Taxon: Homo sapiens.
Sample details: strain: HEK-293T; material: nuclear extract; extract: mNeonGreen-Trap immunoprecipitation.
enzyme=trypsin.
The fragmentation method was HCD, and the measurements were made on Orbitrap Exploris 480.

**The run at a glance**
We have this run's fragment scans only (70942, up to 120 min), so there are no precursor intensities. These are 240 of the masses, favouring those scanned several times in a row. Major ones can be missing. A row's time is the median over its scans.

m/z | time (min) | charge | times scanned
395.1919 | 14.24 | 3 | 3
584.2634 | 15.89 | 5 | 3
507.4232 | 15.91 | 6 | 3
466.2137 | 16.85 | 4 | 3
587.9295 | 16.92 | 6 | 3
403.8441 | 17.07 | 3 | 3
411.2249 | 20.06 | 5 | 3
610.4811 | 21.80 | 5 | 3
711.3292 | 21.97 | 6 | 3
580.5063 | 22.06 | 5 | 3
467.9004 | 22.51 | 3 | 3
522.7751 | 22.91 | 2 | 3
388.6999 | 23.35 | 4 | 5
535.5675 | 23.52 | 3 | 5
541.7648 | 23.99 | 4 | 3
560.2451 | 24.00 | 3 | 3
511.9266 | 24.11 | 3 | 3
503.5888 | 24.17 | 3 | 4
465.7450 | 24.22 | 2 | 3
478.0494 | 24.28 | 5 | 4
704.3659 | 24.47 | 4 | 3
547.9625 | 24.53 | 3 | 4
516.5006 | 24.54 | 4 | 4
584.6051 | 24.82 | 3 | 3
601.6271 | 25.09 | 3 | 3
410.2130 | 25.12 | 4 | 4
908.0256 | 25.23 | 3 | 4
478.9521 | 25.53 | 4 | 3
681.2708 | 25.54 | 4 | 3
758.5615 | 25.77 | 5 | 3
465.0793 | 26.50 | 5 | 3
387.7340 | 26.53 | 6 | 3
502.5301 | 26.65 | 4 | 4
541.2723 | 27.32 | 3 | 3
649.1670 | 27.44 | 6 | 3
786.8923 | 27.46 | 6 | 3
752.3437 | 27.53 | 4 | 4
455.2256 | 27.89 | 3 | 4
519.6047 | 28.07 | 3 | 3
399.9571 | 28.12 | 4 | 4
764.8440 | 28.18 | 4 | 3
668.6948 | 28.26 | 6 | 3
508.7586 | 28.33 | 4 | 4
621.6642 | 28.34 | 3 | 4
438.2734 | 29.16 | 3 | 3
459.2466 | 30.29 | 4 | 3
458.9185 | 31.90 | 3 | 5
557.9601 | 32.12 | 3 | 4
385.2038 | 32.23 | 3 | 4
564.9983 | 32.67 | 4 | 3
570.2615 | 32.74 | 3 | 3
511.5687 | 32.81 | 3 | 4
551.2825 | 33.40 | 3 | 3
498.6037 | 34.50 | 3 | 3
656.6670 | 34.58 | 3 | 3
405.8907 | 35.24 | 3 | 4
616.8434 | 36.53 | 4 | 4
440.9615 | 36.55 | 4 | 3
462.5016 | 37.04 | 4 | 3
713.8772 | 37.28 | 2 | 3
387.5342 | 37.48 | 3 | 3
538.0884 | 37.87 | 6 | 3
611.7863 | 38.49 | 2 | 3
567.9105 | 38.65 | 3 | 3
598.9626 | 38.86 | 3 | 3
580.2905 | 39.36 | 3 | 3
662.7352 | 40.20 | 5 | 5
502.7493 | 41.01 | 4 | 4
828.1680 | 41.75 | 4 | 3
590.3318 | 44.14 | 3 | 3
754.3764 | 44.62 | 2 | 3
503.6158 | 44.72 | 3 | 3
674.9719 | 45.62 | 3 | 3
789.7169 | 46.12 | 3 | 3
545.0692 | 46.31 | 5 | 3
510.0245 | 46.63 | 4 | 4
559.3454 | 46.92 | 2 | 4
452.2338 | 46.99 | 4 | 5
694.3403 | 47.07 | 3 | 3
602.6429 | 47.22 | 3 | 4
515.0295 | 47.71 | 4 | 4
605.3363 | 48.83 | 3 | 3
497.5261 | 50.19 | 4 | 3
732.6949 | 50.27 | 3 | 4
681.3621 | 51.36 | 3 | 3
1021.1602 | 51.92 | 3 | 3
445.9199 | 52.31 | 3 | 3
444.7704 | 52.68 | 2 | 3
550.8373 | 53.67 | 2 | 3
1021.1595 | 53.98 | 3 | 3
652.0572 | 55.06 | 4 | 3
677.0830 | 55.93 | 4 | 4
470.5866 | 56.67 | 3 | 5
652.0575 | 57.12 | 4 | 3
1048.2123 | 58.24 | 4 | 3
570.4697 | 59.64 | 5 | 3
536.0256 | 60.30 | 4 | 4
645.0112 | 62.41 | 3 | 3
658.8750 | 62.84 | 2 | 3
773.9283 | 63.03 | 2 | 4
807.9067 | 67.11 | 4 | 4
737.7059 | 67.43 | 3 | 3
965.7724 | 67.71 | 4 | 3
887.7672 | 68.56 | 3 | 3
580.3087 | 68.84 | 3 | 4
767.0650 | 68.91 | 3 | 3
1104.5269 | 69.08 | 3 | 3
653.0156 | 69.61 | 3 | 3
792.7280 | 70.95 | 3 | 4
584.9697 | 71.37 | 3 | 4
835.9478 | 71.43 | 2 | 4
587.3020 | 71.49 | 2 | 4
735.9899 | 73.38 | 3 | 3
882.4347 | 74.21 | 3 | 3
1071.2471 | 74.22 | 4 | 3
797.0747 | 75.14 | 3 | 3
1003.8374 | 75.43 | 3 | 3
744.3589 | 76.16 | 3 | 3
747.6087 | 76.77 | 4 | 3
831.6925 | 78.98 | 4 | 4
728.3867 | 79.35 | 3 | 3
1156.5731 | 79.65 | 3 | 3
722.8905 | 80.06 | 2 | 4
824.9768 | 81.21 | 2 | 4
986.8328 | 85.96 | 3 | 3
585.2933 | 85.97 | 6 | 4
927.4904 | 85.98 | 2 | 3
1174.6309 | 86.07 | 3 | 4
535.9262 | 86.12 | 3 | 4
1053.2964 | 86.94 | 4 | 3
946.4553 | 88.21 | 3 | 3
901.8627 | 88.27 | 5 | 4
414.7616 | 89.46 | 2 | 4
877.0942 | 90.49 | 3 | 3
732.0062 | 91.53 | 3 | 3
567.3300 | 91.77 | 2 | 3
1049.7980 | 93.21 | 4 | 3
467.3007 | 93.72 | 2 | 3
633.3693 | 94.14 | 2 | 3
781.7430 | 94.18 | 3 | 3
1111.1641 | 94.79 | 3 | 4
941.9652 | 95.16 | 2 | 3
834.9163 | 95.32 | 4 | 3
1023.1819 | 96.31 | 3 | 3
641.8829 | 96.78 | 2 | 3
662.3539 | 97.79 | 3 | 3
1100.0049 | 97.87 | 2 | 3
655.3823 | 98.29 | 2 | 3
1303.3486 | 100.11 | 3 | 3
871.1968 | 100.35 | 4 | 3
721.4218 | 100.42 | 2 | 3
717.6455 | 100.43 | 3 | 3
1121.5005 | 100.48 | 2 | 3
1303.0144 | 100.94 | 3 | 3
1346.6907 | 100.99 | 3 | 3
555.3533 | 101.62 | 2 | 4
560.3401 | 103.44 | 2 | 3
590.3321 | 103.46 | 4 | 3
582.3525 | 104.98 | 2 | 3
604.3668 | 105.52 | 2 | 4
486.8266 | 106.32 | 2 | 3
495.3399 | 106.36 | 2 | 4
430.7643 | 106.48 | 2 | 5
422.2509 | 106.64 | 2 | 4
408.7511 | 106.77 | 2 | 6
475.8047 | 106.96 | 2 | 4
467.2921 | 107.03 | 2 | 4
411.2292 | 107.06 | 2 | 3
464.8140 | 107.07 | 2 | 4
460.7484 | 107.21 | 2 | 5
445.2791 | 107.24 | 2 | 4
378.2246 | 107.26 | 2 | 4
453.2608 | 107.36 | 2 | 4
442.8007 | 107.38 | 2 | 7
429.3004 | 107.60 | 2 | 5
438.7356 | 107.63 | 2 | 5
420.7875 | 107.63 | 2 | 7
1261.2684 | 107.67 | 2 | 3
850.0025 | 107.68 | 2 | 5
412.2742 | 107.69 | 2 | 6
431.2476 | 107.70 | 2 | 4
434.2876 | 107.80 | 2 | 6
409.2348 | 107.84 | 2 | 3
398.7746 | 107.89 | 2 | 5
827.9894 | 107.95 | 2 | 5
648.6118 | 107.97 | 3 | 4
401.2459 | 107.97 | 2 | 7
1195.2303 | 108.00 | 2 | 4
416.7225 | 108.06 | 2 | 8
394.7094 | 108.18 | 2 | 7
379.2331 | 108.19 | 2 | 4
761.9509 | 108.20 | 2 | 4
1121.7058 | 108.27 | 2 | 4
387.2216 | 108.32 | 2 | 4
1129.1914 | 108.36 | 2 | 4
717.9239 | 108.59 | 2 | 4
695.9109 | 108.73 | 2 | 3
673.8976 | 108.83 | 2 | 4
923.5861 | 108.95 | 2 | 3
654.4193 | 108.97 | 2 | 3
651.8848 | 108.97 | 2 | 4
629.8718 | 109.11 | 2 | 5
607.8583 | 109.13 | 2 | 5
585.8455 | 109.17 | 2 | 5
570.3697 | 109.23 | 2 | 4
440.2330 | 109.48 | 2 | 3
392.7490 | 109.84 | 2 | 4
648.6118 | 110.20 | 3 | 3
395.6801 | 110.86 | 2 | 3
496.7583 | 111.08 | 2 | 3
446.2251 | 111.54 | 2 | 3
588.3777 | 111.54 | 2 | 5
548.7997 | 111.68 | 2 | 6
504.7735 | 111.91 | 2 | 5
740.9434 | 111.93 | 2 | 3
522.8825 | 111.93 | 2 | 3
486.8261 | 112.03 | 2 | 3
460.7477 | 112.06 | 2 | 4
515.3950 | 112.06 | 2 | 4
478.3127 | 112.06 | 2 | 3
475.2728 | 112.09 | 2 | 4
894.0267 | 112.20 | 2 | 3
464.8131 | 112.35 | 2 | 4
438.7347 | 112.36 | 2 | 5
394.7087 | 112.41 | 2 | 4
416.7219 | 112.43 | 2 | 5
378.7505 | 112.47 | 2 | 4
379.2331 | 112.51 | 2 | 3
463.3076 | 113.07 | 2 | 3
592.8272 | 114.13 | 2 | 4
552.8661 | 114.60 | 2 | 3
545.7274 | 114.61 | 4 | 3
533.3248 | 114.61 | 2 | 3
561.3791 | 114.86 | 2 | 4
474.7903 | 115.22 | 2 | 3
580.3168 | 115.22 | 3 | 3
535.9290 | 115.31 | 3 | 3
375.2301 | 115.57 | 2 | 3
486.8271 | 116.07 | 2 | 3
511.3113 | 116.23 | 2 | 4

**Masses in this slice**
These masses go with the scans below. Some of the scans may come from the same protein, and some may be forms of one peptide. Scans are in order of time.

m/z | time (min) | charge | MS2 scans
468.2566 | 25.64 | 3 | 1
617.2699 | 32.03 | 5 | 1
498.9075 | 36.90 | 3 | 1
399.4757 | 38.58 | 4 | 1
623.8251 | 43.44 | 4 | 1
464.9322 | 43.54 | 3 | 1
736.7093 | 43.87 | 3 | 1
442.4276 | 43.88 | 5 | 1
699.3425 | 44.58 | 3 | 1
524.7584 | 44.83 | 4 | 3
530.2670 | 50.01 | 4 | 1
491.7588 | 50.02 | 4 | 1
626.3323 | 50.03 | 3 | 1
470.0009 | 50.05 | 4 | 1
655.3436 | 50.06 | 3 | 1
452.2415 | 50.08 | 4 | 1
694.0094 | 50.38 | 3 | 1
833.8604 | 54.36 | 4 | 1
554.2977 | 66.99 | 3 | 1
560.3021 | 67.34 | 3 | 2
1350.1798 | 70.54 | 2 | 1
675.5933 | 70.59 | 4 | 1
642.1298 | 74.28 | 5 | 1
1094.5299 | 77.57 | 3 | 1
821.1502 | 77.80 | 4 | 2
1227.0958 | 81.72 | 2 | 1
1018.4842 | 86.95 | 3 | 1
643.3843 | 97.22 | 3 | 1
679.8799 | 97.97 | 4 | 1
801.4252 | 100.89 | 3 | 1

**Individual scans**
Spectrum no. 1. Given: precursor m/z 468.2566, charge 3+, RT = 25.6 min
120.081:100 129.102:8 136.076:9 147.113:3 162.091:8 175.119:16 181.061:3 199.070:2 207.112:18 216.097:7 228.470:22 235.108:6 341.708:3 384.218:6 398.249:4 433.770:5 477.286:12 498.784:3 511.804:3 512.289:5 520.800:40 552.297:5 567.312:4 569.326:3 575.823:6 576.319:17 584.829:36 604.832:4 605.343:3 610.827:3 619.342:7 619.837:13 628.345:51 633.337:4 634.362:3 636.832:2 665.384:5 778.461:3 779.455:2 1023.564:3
Best hit: FSQSSALITHRR, probability 99%
Protein: Zinc finger and SCAN domain-containing protein 2 (ZSCAN2, Q7Z7L9)
Peaks accounted for:
immonium F: 120.081
y1: 175.119
a2: 207.112
int SQ: 216.097
b2: 235.108
y5++: 341.708
y6++: 398.249
y7++: 433.770
y8++: 477.286
y9-NH3++: 512.289
y9++: 520.800
y4-NH3: 552.297
y4: 569.326
y10-H2O++: 575.823
y10-NH3++: 576.319
y10++: 584.829
y11-H2O++: 619.342
y11-NH3++: 619.837
y11++: 628.345
y5-NH3: 665.384
y6-NH3: 778.461
y9-NH3: 1023.564

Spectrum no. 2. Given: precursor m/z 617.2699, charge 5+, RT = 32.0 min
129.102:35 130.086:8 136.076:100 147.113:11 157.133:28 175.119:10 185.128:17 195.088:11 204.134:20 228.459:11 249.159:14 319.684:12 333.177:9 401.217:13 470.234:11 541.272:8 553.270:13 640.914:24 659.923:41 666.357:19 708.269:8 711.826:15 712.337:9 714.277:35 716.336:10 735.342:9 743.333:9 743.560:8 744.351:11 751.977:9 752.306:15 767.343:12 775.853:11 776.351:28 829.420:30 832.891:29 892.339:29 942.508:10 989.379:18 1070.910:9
Best hit: none found

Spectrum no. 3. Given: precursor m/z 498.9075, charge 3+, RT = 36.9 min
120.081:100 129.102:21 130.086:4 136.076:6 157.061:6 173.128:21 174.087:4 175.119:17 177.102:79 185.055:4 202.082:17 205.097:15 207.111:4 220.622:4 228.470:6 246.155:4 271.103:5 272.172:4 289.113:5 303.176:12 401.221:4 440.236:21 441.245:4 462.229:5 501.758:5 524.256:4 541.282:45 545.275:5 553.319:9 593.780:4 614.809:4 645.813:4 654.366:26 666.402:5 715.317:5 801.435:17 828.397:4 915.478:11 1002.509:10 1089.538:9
Best hit: GFSNSSNFITHQR, probability 99%
Protein: Zinc finger and SCAN domain-containing protein 2 (ZSCAN2, Q7Z7L9)
Peaks accounted for:
immonium F: 120.081
int SN-CO: 174.087
y1: 175.119
a2: 177.102
int SN: 202.082
b2: 205.097
y3++: 220.622
int SNS-H2O: 271.103
int SNS: 289.113
y2: 303.176
y6++: 401.221
y3: 440.236
y8++: 501.758
y4-NH3: 524.256
y4: 541.282
y9++: 545.275
y10-NH3++: 593.780
y11++: 645.813
y5: 654.366
y6: 801.435
y7: 915.478
y8: 1002.509
y9: 1089.538
Probable second peptide in the scan: HFSQGSALILHQR (3+, m/z 498.60): y4 553.319, y5 666.402, b7 715.317, b8 828.397

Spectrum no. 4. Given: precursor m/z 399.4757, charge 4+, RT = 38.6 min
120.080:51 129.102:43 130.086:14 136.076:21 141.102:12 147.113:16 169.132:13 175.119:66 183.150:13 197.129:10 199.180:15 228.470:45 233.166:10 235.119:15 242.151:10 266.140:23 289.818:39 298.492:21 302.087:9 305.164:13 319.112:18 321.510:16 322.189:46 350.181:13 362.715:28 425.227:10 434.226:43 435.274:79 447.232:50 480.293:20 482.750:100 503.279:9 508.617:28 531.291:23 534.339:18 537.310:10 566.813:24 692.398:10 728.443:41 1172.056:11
Best hit: APVRGDRDPPVLFR, probability 99%
Protein: Zinc finger protein 688 (ZNF688, P0C7X2)
Peaks accounted for:
immonium F: 120.080
a2: 141.102
int PV-CO: 169.132
y1: 175.119
int PV: 197.129
b8+++: 289.818
y2-NH3: 305.164
y2: 322.189
b8-H2O++: 425.227
b8++: 434.226
y3: 435.274
b9++: 482.750
y13+++: 508.617
y4: 534.339
y6: 728.443

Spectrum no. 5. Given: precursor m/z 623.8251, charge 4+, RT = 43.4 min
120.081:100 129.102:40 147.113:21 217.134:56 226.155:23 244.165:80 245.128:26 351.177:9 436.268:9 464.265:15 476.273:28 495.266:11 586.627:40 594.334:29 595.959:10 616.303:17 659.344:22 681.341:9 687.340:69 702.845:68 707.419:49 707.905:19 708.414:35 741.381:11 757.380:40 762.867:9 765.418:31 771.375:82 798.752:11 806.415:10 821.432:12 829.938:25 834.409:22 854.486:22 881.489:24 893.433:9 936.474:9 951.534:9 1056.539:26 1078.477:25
Best hit: VTRDGSAFEDGLRHPFIVNHPK, probability 99%
Protein: Double-stranded RNA-specific adenosine deaminase (ADAR, P55265)
Peaks accounted for:
immonium F: 120.081
y1-H2O: 129.102
y1: 147.113
int PF-CO: 217.134
y2-H2O: 226.155
y2: 244.165
int PF: 245.128
int VNH: 351.177
y8++: 476.273
y4: 495.266
y5: 594.334
b16+++: 595.959
b6: 616.303
a7: 659.344
b7: 687.340
b13++: 702.845
y6: 707.419
y12++: 707.905
b14-NH3++: 762.867
y13++: 765.418
b14++: 771.375
a8: 806.415
y14-NH3++: 821.432
y14++: 829.938
b8: 834.409
y7: 854.486
b16++: 893.433
y8: 951.534
b19++: 1056.539
b10: 1078.477

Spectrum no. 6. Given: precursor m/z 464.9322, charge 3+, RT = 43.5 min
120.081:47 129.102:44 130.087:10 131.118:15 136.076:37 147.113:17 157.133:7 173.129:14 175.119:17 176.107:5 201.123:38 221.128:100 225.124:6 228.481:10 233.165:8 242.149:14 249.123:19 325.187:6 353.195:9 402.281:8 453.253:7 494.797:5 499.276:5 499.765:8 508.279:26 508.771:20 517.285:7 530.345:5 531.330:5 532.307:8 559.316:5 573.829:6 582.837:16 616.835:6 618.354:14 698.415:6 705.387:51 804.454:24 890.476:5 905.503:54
Best hit: DLLRLSYGEAKK, probability 90%
Protein: Double-stranded RNA-specific adenosine deaminase (ADAR, P55265)
Peaks accounted for:
y1-H2O: 129.102
y1-NH3: 130.087
immonium Y: 136.076
y1: 147.113
a2: 201.123
y9-H2O++: 517.285
y5: 532.307
y10-H2O++: 573.829
y10++: 582.837
b6: 698.415

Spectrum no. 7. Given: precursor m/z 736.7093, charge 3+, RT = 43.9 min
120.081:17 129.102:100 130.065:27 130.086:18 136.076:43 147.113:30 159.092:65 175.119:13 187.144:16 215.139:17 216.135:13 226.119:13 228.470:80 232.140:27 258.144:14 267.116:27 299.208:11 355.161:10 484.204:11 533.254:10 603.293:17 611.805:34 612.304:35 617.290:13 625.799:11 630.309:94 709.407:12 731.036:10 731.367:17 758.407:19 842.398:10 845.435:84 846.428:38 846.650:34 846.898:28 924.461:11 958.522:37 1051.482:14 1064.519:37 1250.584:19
Best hit: KGLKDMGYGNWISKPQEEK, probability 90%
Protein: Double-stranded RNA-specific adenosine deaminase (ADAR, P55265)
Peaks accounted for:
y1-H2O: 129.102
y1-NH3: 130.086
immonium Y: 136.076
y1: 147.113
immonium W: 159.092
int SK: 216.135
int PQ: 226.119
y2-H2O: 258.144
b3: 299.208
int PQE: 355.161
int PQEE: 484.204
y4: 533.254
y5-H2O: 612.304
b11-NH3++: 617.290
b11++: 625.799
y5: 630.309
precursor-NH3+++: 731.036
precursor-NH3+++ 13C: 731.367
y6: 758.407
y7: 845.435
y8: 958.522
b10: 1064.519
b11: 1250.584

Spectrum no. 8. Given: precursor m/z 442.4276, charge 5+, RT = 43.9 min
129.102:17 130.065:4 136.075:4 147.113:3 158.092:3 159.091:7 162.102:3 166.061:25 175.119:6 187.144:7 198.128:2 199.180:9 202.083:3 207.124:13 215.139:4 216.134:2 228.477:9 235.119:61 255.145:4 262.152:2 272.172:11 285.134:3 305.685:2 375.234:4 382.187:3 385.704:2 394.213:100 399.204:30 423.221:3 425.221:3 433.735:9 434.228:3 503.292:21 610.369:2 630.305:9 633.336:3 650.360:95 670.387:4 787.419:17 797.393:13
Best hit: KGLKDMGYGNWISKPQEEK, probability 60%
Protein: Double-stranded RNA-specific adenosine deaminase (ADAR, P55265), if the peptide is right
Peaks accounted for:
y1-H2O: 129.102
immonium Y: 136.075
y1: 147.113
immonium W: 159.091
y7++: 423.221
y5: 630.305

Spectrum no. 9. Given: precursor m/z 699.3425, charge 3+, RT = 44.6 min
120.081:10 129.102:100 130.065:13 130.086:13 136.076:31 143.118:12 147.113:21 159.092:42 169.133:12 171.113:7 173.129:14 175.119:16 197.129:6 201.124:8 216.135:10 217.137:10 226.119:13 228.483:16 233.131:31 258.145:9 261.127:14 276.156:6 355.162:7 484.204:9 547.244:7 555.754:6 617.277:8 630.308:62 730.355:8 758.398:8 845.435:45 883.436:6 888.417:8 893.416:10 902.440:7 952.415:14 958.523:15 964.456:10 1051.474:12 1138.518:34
Relative to scan 7, this peptide measures about 112.10 Da lighter. Shared peaks include that scan's y1, y5, y6, y7 and y8. Moved by the same mass: that scan's b10 to 952.415 (b9 here).
Best hit: GLKDM(ox)GYGNWISKPQEEK, probability 90%
Protein: Double-stranded RNA-specific adenosine deaminase (ADAR, P55265)
Peaks accounted for:
y1-H2O: 129.102
y1-NH3: 130.086
immonium Y: 136.076
a2: 143.118
y1: 147.113
immonium W: 159.092
b2: 171.113
int IS-CO: 173.129
int IS: 201.124
int SK: 216.135
int PQ: 226.119
y2-H2O: 258.145
y2: 276.156
int PQE: 355.162
int PQEE: 484.204
y5: 630.308
y6: 758.398
y7: 845.435
b9-CH4SO: 888.417
b9: 952.415
y8: 958.523
b10: 1138.518
Probable second peptide in the scan: M(ox)LSSAYISDHMK (2+, m/z 699.82): b2 261.127, y5 617.277, y6 730.355, y7 893.416, y8 964.456

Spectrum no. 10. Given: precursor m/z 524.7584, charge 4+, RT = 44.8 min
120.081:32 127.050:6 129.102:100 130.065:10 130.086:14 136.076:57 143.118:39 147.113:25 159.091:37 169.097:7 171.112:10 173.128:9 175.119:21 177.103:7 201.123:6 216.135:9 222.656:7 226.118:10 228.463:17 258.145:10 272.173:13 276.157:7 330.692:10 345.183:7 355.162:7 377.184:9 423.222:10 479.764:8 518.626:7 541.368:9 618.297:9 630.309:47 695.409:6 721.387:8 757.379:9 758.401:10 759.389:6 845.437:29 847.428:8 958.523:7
The same neutral mass as scan 9, in a different charge state and at about the same time. The peaks in common include scan 9's b2, y1, y2, y5, y6, y7 and y8.
Best hit: GLKDM(ox)GYGNWISKPQEEK, probability 90%
Protein: Double-stranded RNA-specific adenosine deaminase (ADAR, P55265)
Peaks accounted for:
y1-H2O: 129.102
y2-NH3++: 130.065
y1-NH3: 130.086
immonium Y: 136.076
a2: 143.118
y1: 147.113
immonium W: 159.091
b2: 171.112
int IS-CO: 173.128
int IS: 201.123
int SK: 216.135
int PQ: 226.118
y2-H2O: 258.145
y2: 276.157
int PQE: 355.162
y7++: 423.222
y8++: 479.764
b6: 618.297
y5: 630.309
y6: 758.401
y7: 845.437
y8: 958.523

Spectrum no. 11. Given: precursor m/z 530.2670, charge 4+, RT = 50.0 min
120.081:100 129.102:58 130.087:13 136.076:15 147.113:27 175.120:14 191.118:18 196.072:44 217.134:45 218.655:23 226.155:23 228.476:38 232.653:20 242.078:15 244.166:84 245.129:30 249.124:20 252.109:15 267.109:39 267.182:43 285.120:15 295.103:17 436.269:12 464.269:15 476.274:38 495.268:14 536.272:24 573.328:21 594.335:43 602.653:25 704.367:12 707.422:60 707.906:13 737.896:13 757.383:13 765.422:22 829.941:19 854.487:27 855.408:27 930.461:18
Best hit: D(-h2o)GSAFEDGLRHPFIVNHPK, probability 45% or DGS(-h2o)AFEDGLRHPFIVNHPK, probability 40%
Protein: Double-stranded RNA-specific adenosine deaminase (ADAR, P55265)
Peaks accounted for (top candidate):
immonium F: 120.081
y1-H2O: 129.102
y1-NH3: 130.087
y1: 147.113
y3++: 191.118
int PF-CO: 217.134
y2-H2O: 226.155
b3: 242.078
y2: 244.166
int PF: 245.129
int NH: 252.109
b4-H2O: 295.103
int GLRH: 464.269
y8++: 476.274
y4: 495.268
y5: 594.335
y15+++: 602.653
y6: 707.422
y12++: 707.906
y13++: 765.422
y14++: 829.941
y7: 854.487

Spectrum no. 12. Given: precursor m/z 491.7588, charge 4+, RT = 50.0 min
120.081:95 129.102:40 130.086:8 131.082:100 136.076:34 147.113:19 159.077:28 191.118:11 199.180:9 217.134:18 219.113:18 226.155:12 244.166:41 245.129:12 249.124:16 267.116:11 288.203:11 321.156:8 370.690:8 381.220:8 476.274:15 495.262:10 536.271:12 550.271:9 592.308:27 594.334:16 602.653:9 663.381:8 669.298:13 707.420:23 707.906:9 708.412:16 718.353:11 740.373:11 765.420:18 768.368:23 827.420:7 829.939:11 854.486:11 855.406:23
Against scan 5, this peptide measures about 528.27 Da lighter. Shared peaks include that scan's y4, y5, y6, y7, y8++, y12++, y13++ and y14++. Moved by the same mass: scan 5's b7 to 159.077 (b2 here).
Best hit: SAFEDGLRHPFIVNHPK, probability 99%
Protein: Double-stranded RNA-specific adenosine deaminase (ADAR, P55265)
Peaks accounted for:
immonium F: 120.081
y1-H2O: 129.102
y1-NH3: 130.086
a2: 131.082
y1: 147.113
b2: 159.077
y3++: 191.118
int PF-CO: 217.134
int AF: 219.113
y2-H2O: 226.155
y2: 244.166
int PF: 245.129
y3: 381.220
y8++: 476.274
y4: 495.262
y5: 594.334
y15+++: 602.653
y6: 707.420
y12++: 707.906
y12++ 13C: 708.412
y13++: 765.420
y14++: 829.939
y7: 854.486

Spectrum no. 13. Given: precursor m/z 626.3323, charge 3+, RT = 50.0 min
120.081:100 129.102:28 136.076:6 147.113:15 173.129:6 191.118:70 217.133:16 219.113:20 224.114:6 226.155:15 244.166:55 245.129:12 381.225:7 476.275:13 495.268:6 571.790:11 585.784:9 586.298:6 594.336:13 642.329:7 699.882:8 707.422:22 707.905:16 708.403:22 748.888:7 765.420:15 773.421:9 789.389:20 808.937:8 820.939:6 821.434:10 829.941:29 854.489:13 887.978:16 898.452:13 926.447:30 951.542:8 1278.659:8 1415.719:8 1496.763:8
Against scan 12, this peptide measures about 87.03 Da lighter. Shared peaks include that scan's y4, y5, y6, y7, y8++, y12++, y13++ and y14++.
Best hit: AFEDGLRHPFIVNHPK, probability 99%
Protein: Double-stranded RNA-specific adenosine deaminase (ADAR, P55265)
Peaks accounted for:
immonium F: 120.081
y1-H2O: 129.102
y1: 147.113
y3++: 191.118
int PF-CO: 217.133
b2: 219.113
y2-H2O: 226.155
y2: 244.166
int PF: 245.129
y3: 381.225
y8++: 476.275
y4: 495.268
b10++: 585.784
y5: 594.336
b11++: 642.329
y6: 707.422
y12++: 707.905
y12++ 13C: 708.403
b13++: 748.888
y13++: 765.420
b7: 789.389
y14-H2O++: 820.939
y14-NH3++: 821.434
y14++: 829.941
y7: 854.489
a8: 898.452
b8: 926.447
y8: 951.542
b13: 1496.763

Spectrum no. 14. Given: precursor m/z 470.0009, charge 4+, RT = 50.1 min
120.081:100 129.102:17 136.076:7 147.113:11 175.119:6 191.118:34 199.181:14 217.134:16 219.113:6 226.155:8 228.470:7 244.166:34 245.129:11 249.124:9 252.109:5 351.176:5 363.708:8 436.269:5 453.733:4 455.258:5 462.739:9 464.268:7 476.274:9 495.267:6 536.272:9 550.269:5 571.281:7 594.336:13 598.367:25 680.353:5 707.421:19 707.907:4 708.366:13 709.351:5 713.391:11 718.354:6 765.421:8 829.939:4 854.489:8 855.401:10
The same neutral mass as scan 13, at another charge and at about the same time. Shared peaks include that scan's y4, y5, y6, y7, y8++, y12++, y13++ and y14++.
Best hit: AFEDGLRHPFIVNHPK, probability 99%
Protein: Double-stranded RNA-specific adenosine deaminase (ADAR, P55265)
Peaks accounted for:
immonium F: 120.081
y1-H2O: 129.102
y1: 147.113
y3++: 191.118
int PF-CO: 217.134
b2: 219.113
y2-H2O: 226.155
y2: 244.166
int PF: 245.129
int NH: 252.109
int VNH: 351.176
y8++: 476.274
y4: 495.267
y5: 594.336
y6: 707.421
y12++: 707.907
y13++: 765.421
y14++: 829.939
y7: 854.489

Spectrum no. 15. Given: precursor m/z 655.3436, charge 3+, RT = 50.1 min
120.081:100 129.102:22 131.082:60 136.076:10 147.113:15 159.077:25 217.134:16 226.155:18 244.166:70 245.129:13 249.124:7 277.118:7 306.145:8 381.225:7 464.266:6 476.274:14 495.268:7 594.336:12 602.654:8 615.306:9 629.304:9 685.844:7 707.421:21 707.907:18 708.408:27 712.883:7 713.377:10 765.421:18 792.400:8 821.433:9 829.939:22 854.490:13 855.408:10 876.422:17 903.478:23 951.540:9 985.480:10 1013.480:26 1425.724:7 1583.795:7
The same neutral mass as scan 12, in a different charge state and at about the same time. Recurring here: scan 12's y5, y6, y7, y8++, y12++, y13++, y14++ and y15+++.
Best hit: SAFEDGLRHPFIVNHPK, probability 99%
Protein: Double-stranded RNA-specific adenosine deaminase (ADAR, P55265)
Peaks accounted for:
immonium F: 120.081
y1-H2O: 129.102
a2: 131.082
y1: 147.113
b2: 159.077
int PF-CO: 217.134
y2-H2O: 226.155
y2: 244.166
int PF: 245.129
int FE-CO: 249.124
int FE: 277.118
b3: 306.145
y3: 381.225
y8++: 476.274
y4: 495.268
y5: 594.336
y15+++: 602.654
b11++: 629.304
b12++: 685.844
y6: 707.421
y12++: 707.907
y12++ 13C: 708.408
y13++: 765.421
b14++: 792.400
y14-NH3++: 821.433
y14++: 829.939
y7: 854.490
b8: 876.422
y15++: 903.478
y8: 951.540
a9: 985.480
b9: 1013.480
b14: 1583.795

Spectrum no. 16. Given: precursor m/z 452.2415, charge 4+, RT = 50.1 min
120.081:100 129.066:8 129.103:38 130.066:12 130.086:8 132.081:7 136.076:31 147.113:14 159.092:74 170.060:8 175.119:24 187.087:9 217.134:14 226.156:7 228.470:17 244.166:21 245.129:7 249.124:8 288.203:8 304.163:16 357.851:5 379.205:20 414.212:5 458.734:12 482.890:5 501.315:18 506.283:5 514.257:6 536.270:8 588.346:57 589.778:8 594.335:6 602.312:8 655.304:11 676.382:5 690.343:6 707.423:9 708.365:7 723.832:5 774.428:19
Against scan 14, the neutral mass is about 71.04 Da lighter. The peaks in common include that scan's y1, y2, y5 and y6.
Best hit: FEDGLRHPFIVNHPK, probability 90%
Protein: Double-stranded RNA-specific adenosine deaminase (ADAR, P55265)
Peaks accounted for:
immonium F: 120.081
y1-H2O: 129.103
y1-NH3: 130.086
y1: 147.113
y2-H2O: 226.156
y2: 244.166
a2: 249.124
y5: 594.335
y6: 707.423

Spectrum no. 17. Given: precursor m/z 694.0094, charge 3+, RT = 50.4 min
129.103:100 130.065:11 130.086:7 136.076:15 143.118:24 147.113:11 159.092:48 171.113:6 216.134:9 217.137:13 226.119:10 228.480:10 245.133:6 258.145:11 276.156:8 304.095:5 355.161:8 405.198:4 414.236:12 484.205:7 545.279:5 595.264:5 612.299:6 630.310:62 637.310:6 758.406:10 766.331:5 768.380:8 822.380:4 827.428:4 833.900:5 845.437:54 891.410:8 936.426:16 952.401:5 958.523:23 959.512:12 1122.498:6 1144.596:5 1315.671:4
Compared with scan 10, this peptide measures about 16.00 Da lighter. Shared peaks include that scan's b2, y1, y2, y5, y6, y7 and y8.
Best hit: GLKDMGYGNWISKPQEEK, probability 99%
Protein: Double-stranded RNA-specific adenosine deaminase (ADAR, P55265)
Peaks accounted for:
y1-H2O: 129.103
y1-NH3: 130.086
immonium Y: 136.076
a2: 143.118
y1: 147.113
immonium W: 159.092
b2: 171.113
int SK: 216.134
int PQ: 226.119
y2-H2O: 258.145
y2: 276.156
int DMG: 304.095
int PQE: 355.161
y3: 405.198
b4: 414.236
int PQEE: 484.205
b5: 545.279
y5-H2O: 612.299
y5: 630.310
y16+++: 637.310
y6: 758.406
y13++: 768.380
b8: 822.380
y7-H2O: 827.428
y14++: 833.900
y7: 845.437
y15++: 891.410
b9: 936.426
y8: 958.523
b10: 1122.498
y9: 1144.596
y11: 1315.671

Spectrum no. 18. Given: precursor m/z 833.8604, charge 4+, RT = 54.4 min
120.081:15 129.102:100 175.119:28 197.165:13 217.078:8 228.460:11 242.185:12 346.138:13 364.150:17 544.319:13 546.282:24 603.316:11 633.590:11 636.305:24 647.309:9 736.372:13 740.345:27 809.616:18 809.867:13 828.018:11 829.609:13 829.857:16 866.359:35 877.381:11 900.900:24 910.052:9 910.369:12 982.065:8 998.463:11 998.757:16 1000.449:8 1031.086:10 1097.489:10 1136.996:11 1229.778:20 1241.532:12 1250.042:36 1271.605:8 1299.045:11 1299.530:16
Best hit: KIFSEMPEGESAQHS(ph)DGESDFERDAGIQR, probability 85%
Protein: Zinc finger and SCAN domain-containing protein 2 (ZSCAN2, Q7Z7L9)
Peaks accounted for:
immonium F: 120.081
y1: 175.119
b2: 242.185
int FSE-H2O: 346.138
int FSE: 364.150
y5: 544.319
y9++: 546.282
y16+++: 633.590
y11++: 647.309
b6: 736.372
y13++: 740.345
precursor-NH3++++: 829.609
precursor-NH3++++ 13C: 829.857
y23+++: 866.359
y16-H3PO4++: 900.900
y24+++: 910.052
y26+++: 982.065
y18-H3PO4++: 1000.449
y27+++: 1031.086
y21-H3PO4++: 1136.996
y23-H3PO4++: 1250.042
y23++: 1299.045

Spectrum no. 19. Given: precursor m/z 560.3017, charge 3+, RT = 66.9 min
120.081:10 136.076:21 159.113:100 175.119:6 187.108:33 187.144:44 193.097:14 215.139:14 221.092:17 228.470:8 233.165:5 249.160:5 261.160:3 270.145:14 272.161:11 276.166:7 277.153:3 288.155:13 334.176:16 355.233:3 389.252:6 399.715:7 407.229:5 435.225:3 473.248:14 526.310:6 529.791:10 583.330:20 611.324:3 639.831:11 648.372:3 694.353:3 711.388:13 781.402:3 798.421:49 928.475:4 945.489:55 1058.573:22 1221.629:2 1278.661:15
Best hit: SVTLGYLFSQGHLTR, probability 99%
Protein: Double-stranded RNA-specific adenosine deaminase (ADAR, P55265)
Peaks accounted for:
immonium F: 120.081
immonium Y: 136.076
a2: 159.113
y1: 175.119
b2: 187.108
int TL-CO: 187.144
int GY-CO: 193.097
int TL: 215.139
int GY: 221.092
int LF-CO: 233.165
int YL-CO: 249.160
int LF: 261.160
b3-H2O: 270.145
int TLG: 272.161
y2: 276.166
int YL: 277.153
b3: 288.155
int LGY: 334.176
y3: 389.252
y7++: 399.715
int TLGY: 435.225
y8++: 473.248
y4: 526.310
y9++: 529.791
y5: 583.330
y10++: 611.324
y11++: 639.831
y6: 711.388
y7-NH3: 781.402
y7: 798.421
y8: 945.489
y9: 1058.573
y10: 1221.629
y11: 1278.661

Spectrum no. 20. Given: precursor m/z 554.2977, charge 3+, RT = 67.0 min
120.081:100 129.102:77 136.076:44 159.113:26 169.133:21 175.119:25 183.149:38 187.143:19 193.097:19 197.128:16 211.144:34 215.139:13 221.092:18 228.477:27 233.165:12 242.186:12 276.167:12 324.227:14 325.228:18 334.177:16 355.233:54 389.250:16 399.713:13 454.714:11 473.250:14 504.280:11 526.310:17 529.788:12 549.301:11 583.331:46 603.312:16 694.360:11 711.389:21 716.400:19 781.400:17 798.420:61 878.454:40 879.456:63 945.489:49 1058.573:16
Best hit: SVT(-h2o)LGYLFSQGHLTR, probability 45% or S(-h2o)VTLGYLFSQGHLTR, probability 40%
Protein: Double-stranded RNA-specific adenosine deaminase (ADAR, P55265)
Peaks accounted for (top candidate):
immonium F: 120.081
immonium Y: 136.076
a2: 159.113
int T(-h2o)L-CO: 169.133
y1: 175.119
int LT-CO: 187.143
int GY-CO: 193.097
int T(-h2o)L: 197.128
int LT: 215.139
int GY: 221.092
y2: 276.167
int LGY: 334.177
y3: 389.250
y7++: 399.713
y8++: 473.250
y4: 526.310
y9++: 529.788
y5: 583.331
b6: 603.312
y6-NH3: 694.360
y6: 711.389
b7: 716.400
y7-NH3: 781.400
y7: 798.420
y8: 945.489
y9: 1058.573

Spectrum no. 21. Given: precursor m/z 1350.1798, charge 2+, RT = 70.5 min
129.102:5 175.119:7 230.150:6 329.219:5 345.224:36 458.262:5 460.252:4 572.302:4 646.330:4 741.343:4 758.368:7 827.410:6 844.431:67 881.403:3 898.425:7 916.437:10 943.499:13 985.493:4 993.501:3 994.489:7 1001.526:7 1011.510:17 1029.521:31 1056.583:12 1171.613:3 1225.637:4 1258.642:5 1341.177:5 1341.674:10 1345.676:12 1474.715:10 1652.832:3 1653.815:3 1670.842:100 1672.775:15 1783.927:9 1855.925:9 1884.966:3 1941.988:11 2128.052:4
Best hit: TKVENGEGTIPVESSDIVPTWDGIR, probability 99%
Protein: Double-stranded RNA-specific adenosine deaminase (ADAR, P55265)
Peaks accounted for:
y1: 175.119
b2: 230.150
b3: 329.219
y3: 345.224
b4: 458.262
y4: 460.252
b5: 572.302
y5: 646.330
b7-NH3: 741.343
b7: 758.368
y7-NH3: 827.410
y7: 844.431
b9-H2O: 898.425
b9: 916.437
y8: 943.499
a10: 1001.526
b10-H2O: 1011.510
b10: 1029.521
y9: 1056.583
y10: 1171.613
b12: 1225.637
y11: 1258.642
precursor-H2O++: 1341.177
precursor-NH3++: 1341.674
y12: 1345.676
y13: 1474.715
y15-H2O: 1652.832
y15-NH3: 1653.815
y15: 1670.842
y16: 1783.927
b18: 1855.925
y17: 1884.966
y18: 1941.988
y20: 2128.052

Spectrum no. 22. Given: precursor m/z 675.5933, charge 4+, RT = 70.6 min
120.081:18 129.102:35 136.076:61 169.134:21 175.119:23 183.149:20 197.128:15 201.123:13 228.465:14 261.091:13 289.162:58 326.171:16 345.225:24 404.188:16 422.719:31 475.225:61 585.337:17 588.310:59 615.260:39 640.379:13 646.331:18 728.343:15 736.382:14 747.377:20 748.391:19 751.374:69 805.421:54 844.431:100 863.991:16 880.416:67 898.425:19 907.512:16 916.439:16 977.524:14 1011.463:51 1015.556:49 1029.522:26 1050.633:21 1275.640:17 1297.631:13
Same neutral mass as scan 21, in a different charge state and at about the same time. Recurring here: scan 21's b9, b10, y1, y3, y5 and y7.
Best hit: TKVENGEGTIPVESSDIVPTWDGIR, probability 90%
Protein: Double-stranded RNA-specific adenosine deaminase (ADAR, P55265)
Peaks accounted for:
y1: 175.119
int PVE: 326.171
y3: 345.225
y7++: 422.719
int PVESSD: 615.260
y5: 646.331
y6: 747.377
y7: 844.431
b9-H2O: 898.425
b9: 916.439
b10: 1029.522

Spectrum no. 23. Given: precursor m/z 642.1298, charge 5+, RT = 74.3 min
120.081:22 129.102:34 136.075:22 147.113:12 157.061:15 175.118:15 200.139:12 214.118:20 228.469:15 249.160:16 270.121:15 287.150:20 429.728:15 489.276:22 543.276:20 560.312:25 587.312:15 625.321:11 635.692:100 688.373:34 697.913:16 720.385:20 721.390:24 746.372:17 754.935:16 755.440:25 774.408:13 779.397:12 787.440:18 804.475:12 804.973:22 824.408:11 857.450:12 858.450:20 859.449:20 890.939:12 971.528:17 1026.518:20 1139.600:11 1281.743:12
Best hit: LGGGSGESILVSQLQHGLTLEFEHSDSPRR, probability 60%
Protein: Integrator complex subunit 2 (INTS2, Q9H0H0), if the peptide is right
Peaks accounted for:
immonium F: 120.081
y1: 175.118
a3: 200.139
y19+++: 746.372
y20+++: 779.397
b18-H2O++: 858.450
y15++: 890.939

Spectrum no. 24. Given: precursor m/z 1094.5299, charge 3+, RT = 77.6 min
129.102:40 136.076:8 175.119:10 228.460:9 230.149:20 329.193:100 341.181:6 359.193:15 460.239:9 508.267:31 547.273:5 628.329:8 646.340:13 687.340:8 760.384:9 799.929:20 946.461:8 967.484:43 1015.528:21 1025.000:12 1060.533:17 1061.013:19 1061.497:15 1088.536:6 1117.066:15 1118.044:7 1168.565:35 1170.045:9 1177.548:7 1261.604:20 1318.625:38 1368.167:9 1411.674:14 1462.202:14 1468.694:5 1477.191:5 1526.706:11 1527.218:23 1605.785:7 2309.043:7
Best hit: TKETSVNWCLADGYDLEILDGTRGTVDGPR, probability 99%
Protein: Double-stranded RNA-specific adenosine deaminase (ADAR, P55265)
Peaks accounted for:
immonium Y: 136.076
y1: 175.119
b2: 230.149
y3: 329.193
b3-H2O: 341.181
b3: 359.193
b4: 460.239
y10++: 508.267
b5: 547.273
b6-H2O: 628.329
b6: 646.340
b7: 760.384
y15++: 799.929
b8: 946.461
y18++: 967.484
y10: 1015.528
y19++: 1025.000
precursor-H2O+++: 1088.536
y21++: 1117.066
y22++: 1168.565
y23++: 1261.604
y24++: 1318.625
y25++: 1368.167
y26++: 1411.674
y27++: 1462.202
b27-NH3++: 1468.694
b27++: 1477.191
y28++: 1526.706
y28++ 13C: 1527.218

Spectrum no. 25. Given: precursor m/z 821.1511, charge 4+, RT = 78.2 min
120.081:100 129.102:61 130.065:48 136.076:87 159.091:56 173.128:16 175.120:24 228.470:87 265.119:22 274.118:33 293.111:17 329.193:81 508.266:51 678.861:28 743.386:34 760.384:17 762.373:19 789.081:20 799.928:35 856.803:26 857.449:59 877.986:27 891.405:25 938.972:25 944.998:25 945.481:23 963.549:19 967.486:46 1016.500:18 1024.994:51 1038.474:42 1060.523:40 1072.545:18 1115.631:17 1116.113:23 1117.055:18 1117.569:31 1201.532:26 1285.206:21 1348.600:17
The same neutral mass as scan 24, at another charge. Shared peaks include scan 24's b7, y1, y3, y10++, y15++, y18++, y19++ and y21++.
Best hit: TKETSVNWCLADGYDLEILDGTRGTVDGPR, probability 90%
Protein: Double-stranded RNA-specific adenosine deaminase (ADAR, P55265)
Peaks accounted for:
immonium Y: 136.076
immonium W: 159.091
y1: 175.120
y3: 329.193
y10++: 508.266
y13++: 678.861
y14++: 743.386
b7: 760.384
y15++: 799.928
y8: 857.449
y17++: 938.972
y18++: 967.486
y19++: 1024.994
y20++: 1060.523
y21++: 1117.055

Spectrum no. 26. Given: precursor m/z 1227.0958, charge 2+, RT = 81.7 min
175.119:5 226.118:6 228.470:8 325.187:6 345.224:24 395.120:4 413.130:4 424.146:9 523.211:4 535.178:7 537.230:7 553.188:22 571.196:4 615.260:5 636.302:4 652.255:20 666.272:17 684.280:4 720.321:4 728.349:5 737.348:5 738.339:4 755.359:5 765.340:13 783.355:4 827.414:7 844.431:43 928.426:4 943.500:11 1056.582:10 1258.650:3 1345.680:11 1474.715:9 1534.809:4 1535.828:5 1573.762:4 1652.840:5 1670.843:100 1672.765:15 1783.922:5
Against scan 22, this peptide measures about 246.17 Da lighter. Recurring here: scan 22's y1, y3 and y7. Moved by the same mass: scan 22's b10 to 783.355 (b8 here).
Best hit: VEN(-nh3)GEGTIPVESSDIVPTWDGIR, probability 65%
Protein: Double-stranded RNA-specific adenosine deaminase (ADAR, P55265), if the peptide is right
Peaks accounted for:
y1: 175.119
y3: 345.224
int EN(-nh3)GE: 413.130
int PVESSD: 615.260
b7-H2O: 652.255
a8: 755.359
b8-H2O: 765.340
b8: 783.355
y7: 844.431
y8: 943.500
y9: 1056.582
y11: 1258.650
y12: 1345.680
y13: 1474.715
y15-H2O: 1652.840
y15: 1670.843
y16: 1783.922

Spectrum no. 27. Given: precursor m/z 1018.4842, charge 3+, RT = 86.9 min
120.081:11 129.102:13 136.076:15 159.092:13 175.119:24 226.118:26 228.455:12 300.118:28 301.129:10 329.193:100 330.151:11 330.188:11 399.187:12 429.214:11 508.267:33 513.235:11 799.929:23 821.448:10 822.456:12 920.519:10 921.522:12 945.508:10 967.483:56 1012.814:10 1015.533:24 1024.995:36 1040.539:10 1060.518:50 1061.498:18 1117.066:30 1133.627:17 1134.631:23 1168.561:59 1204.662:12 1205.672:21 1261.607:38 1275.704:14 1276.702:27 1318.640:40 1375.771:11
Best hit: ETSVNWCLADGYDLEILDGTRGTVDGPR at M+1, probability 90%
Protein: Double-stranded RNA-specific adenosine deaminase (ADAR, P55265)
Peaks accounted for:
immonium Y: 136.076
immonium W: 159.092
y1: 175.119
b3-H2O: 300.118
int NW: 301.129
y3: 329.193
b4-H2O: 399.187
y10++: 508.267
b5-H2O: 513.235
y15++: 799.929
y18++: 967.483
y10: 1015.533
y19++: 1024.995
y20++: 1060.518
y21++: 1117.066
y22++: 1168.561
y23++: 1261.607

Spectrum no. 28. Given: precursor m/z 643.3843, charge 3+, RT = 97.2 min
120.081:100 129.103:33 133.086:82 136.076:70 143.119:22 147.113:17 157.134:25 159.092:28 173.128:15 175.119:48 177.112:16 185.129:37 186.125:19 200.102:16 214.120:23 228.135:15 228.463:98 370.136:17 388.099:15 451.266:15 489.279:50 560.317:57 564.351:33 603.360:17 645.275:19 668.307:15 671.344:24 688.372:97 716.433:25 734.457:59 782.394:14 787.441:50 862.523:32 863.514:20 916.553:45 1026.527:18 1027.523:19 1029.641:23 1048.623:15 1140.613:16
Best hit: LAVNVMGTLLTVLTQAKR, probability 90%
Protein: Integrator complex subunit 2 (INTS2, Q9H0H0)
Peaks accounted for:
a2: 157.134
y1: 175.119
b2: 185.129
y5: 603.360
y6: 716.433
y16-H2O++: 863.514
y8: 916.553
y9: 1029.641

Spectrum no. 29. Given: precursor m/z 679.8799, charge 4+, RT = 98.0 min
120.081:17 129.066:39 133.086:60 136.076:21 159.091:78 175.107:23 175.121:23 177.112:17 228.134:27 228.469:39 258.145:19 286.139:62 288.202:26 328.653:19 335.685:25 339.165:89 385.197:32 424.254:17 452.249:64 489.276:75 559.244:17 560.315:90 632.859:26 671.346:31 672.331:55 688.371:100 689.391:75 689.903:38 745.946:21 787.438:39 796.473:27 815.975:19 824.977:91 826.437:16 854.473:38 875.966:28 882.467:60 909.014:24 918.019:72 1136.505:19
Best hit: AESRDIPIWGTLIQYIRPVFVSR, probability 90%
Protein: Lysophosphatidylcholine acyltransferase 1 (LPCAT1, Q8NF37)
Peaks accounted for:
immonium F: 120.081
immonium Y: 136.076
immonium W: 159.091
y1: 175.121
b7++: 385.197
b5: 559.244
y9-NH3++: 560.315
y10++: 632.859
b6: 672.331
y11++: 689.391
y12++: 745.946
y13++: 796.473
y14-H2O++: 815.975
y14++: 824.977
a8: 854.473
b8: 882.467
y15-H2O++: 909.014
y15++: 918.019

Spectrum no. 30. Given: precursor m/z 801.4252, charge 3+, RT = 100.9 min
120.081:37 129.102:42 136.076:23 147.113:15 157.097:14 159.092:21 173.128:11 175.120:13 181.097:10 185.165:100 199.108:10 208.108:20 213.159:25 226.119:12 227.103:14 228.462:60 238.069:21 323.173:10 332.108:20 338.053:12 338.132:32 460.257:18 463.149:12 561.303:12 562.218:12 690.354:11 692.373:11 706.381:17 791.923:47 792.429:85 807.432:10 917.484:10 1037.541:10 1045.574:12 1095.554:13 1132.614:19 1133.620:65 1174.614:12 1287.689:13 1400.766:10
Best hit: LVSDEMVVELIEKNLETPLCK, probability 99%
Protein: Adenylate kinase 2, mitochondrial (AK2, P54819)
Peaks accounted for:
y1-H2O: 129.102
y1: 147.113
a2: 185.165
b2: 213.159
int SDE: 332.108
y4: 460.257
int SDEM: 463.149
y5: 561.303
y6: 690.354
y12-NH3++: 692.373
y8: 917.484
y9: 1045.574
y19++: 1095.554
y10: 1174.614
y11: 1287.689
y12: 1400.766

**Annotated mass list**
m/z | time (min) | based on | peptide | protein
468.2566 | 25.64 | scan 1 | FSQSSALITHRR | ZSCAN2
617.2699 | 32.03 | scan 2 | unlabelled | -
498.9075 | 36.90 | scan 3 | GFSNSSNFITHQR | ZSCAN2
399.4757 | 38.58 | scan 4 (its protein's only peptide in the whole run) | APVRGDRDPPVLFR | ZNF688 (rests on one peptide)
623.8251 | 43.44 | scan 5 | VTRDGSAFEDGLRHPFIVNHPK | ADAR
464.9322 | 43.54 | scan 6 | DLLRLSYGEAKK | ADAR
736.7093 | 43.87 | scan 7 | KGLKDMGYGNWISKPQEEK | ADAR
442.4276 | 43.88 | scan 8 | KGLKDMGYGNWISKPQEEK (uncertain) | ADAR, if the peptide is right
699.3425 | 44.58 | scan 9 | GLKDM(ox)GYGNWISKPQEEK | ADAR
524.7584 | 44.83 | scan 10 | GLKDM(ox)GYGNWISKPQEEK | ADAR
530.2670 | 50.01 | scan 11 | D(-h2o)GSAFEDGLRHPFIVNHPK (site uncertain) | ADAR
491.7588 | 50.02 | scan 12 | SAFEDGLRHPFIVNHPK | ADAR
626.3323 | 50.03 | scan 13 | AFEDGLRHPFIVNHPK | ADAR
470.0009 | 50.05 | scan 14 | AFEDGLRHPFIVNHPK | ADAR
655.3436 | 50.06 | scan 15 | SAFEDGLRHPFIVNHPK | ADAR
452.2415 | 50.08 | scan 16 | FEDGLRHPFIVNHPK | ADAR
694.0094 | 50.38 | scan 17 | GLKDMGYGNWISKPQEEK | ADAR
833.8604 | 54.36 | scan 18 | KIFSEMPEGESAQHS(ph)DGESDFERDAGIQR | ZSCAN2
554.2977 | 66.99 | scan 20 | SVT(-h2o)LGYLFSQGHLTR (site uncertain) | ADAR
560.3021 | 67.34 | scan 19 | SVTLGYLFSQGHLTR | ADAR
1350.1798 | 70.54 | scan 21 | TKVENGEGTIPVESSDIVPTWDGIR | ADAR
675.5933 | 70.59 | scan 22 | TKVENGEGTIPVESSDIVPTWDGIR | ADAR
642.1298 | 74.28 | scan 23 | LGGGSGESILVSQLQHGLTLEFEHSDSPRR (uncertain) | INTS2, if the peptide is right
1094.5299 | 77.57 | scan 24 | TKETSVNWCLADGYDLEILDGTRGTVDGPR | ADAR
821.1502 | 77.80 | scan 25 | TKETSVNWCLADGYDLEILDGTRGTVDGPR | ADAR
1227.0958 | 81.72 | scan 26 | VEN(-nh3)GEGTIPVESSDIVPTWDGIR (uncertain) | ADAR, if the peptide is right
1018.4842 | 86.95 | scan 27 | ETSVNWCLADGYDLEILDGTRGTVDGPR at M+1 | ADAR
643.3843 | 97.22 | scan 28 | LAVNVMGTLLTVLTQAKR | INTS2
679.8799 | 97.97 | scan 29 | AESRDIPIWGTLIQYIRPVFVSR | LPCAT1
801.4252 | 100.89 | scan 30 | LVSDEMVVELIEKNLETPLCK | AK2

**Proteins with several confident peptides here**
- Scans 1, 3 and 18: 3 peptides of Zinc finger and SCAN domain-containing protein 2 (ZSCAN2, Q7Z7L9). These scans cover residues 158-186, 399-410 and 594-606 of its 614 residues.
- Scans 5, 6, 7, 9, 10, 11, 12, 13, 14, 15, 16, 17, 19, 20, 21, 22, 24, 25 and 27: 12 peptides of Double-stranded RNA-specific adenosine deaminase (ADAR, P55265). These scans cover residues 1002-1026, 1064-1078, 1084-1105, 1121-1150, 1176-1187 and 1201-1219 of its 1226 residues. Scans 8 and 26 may belong here too.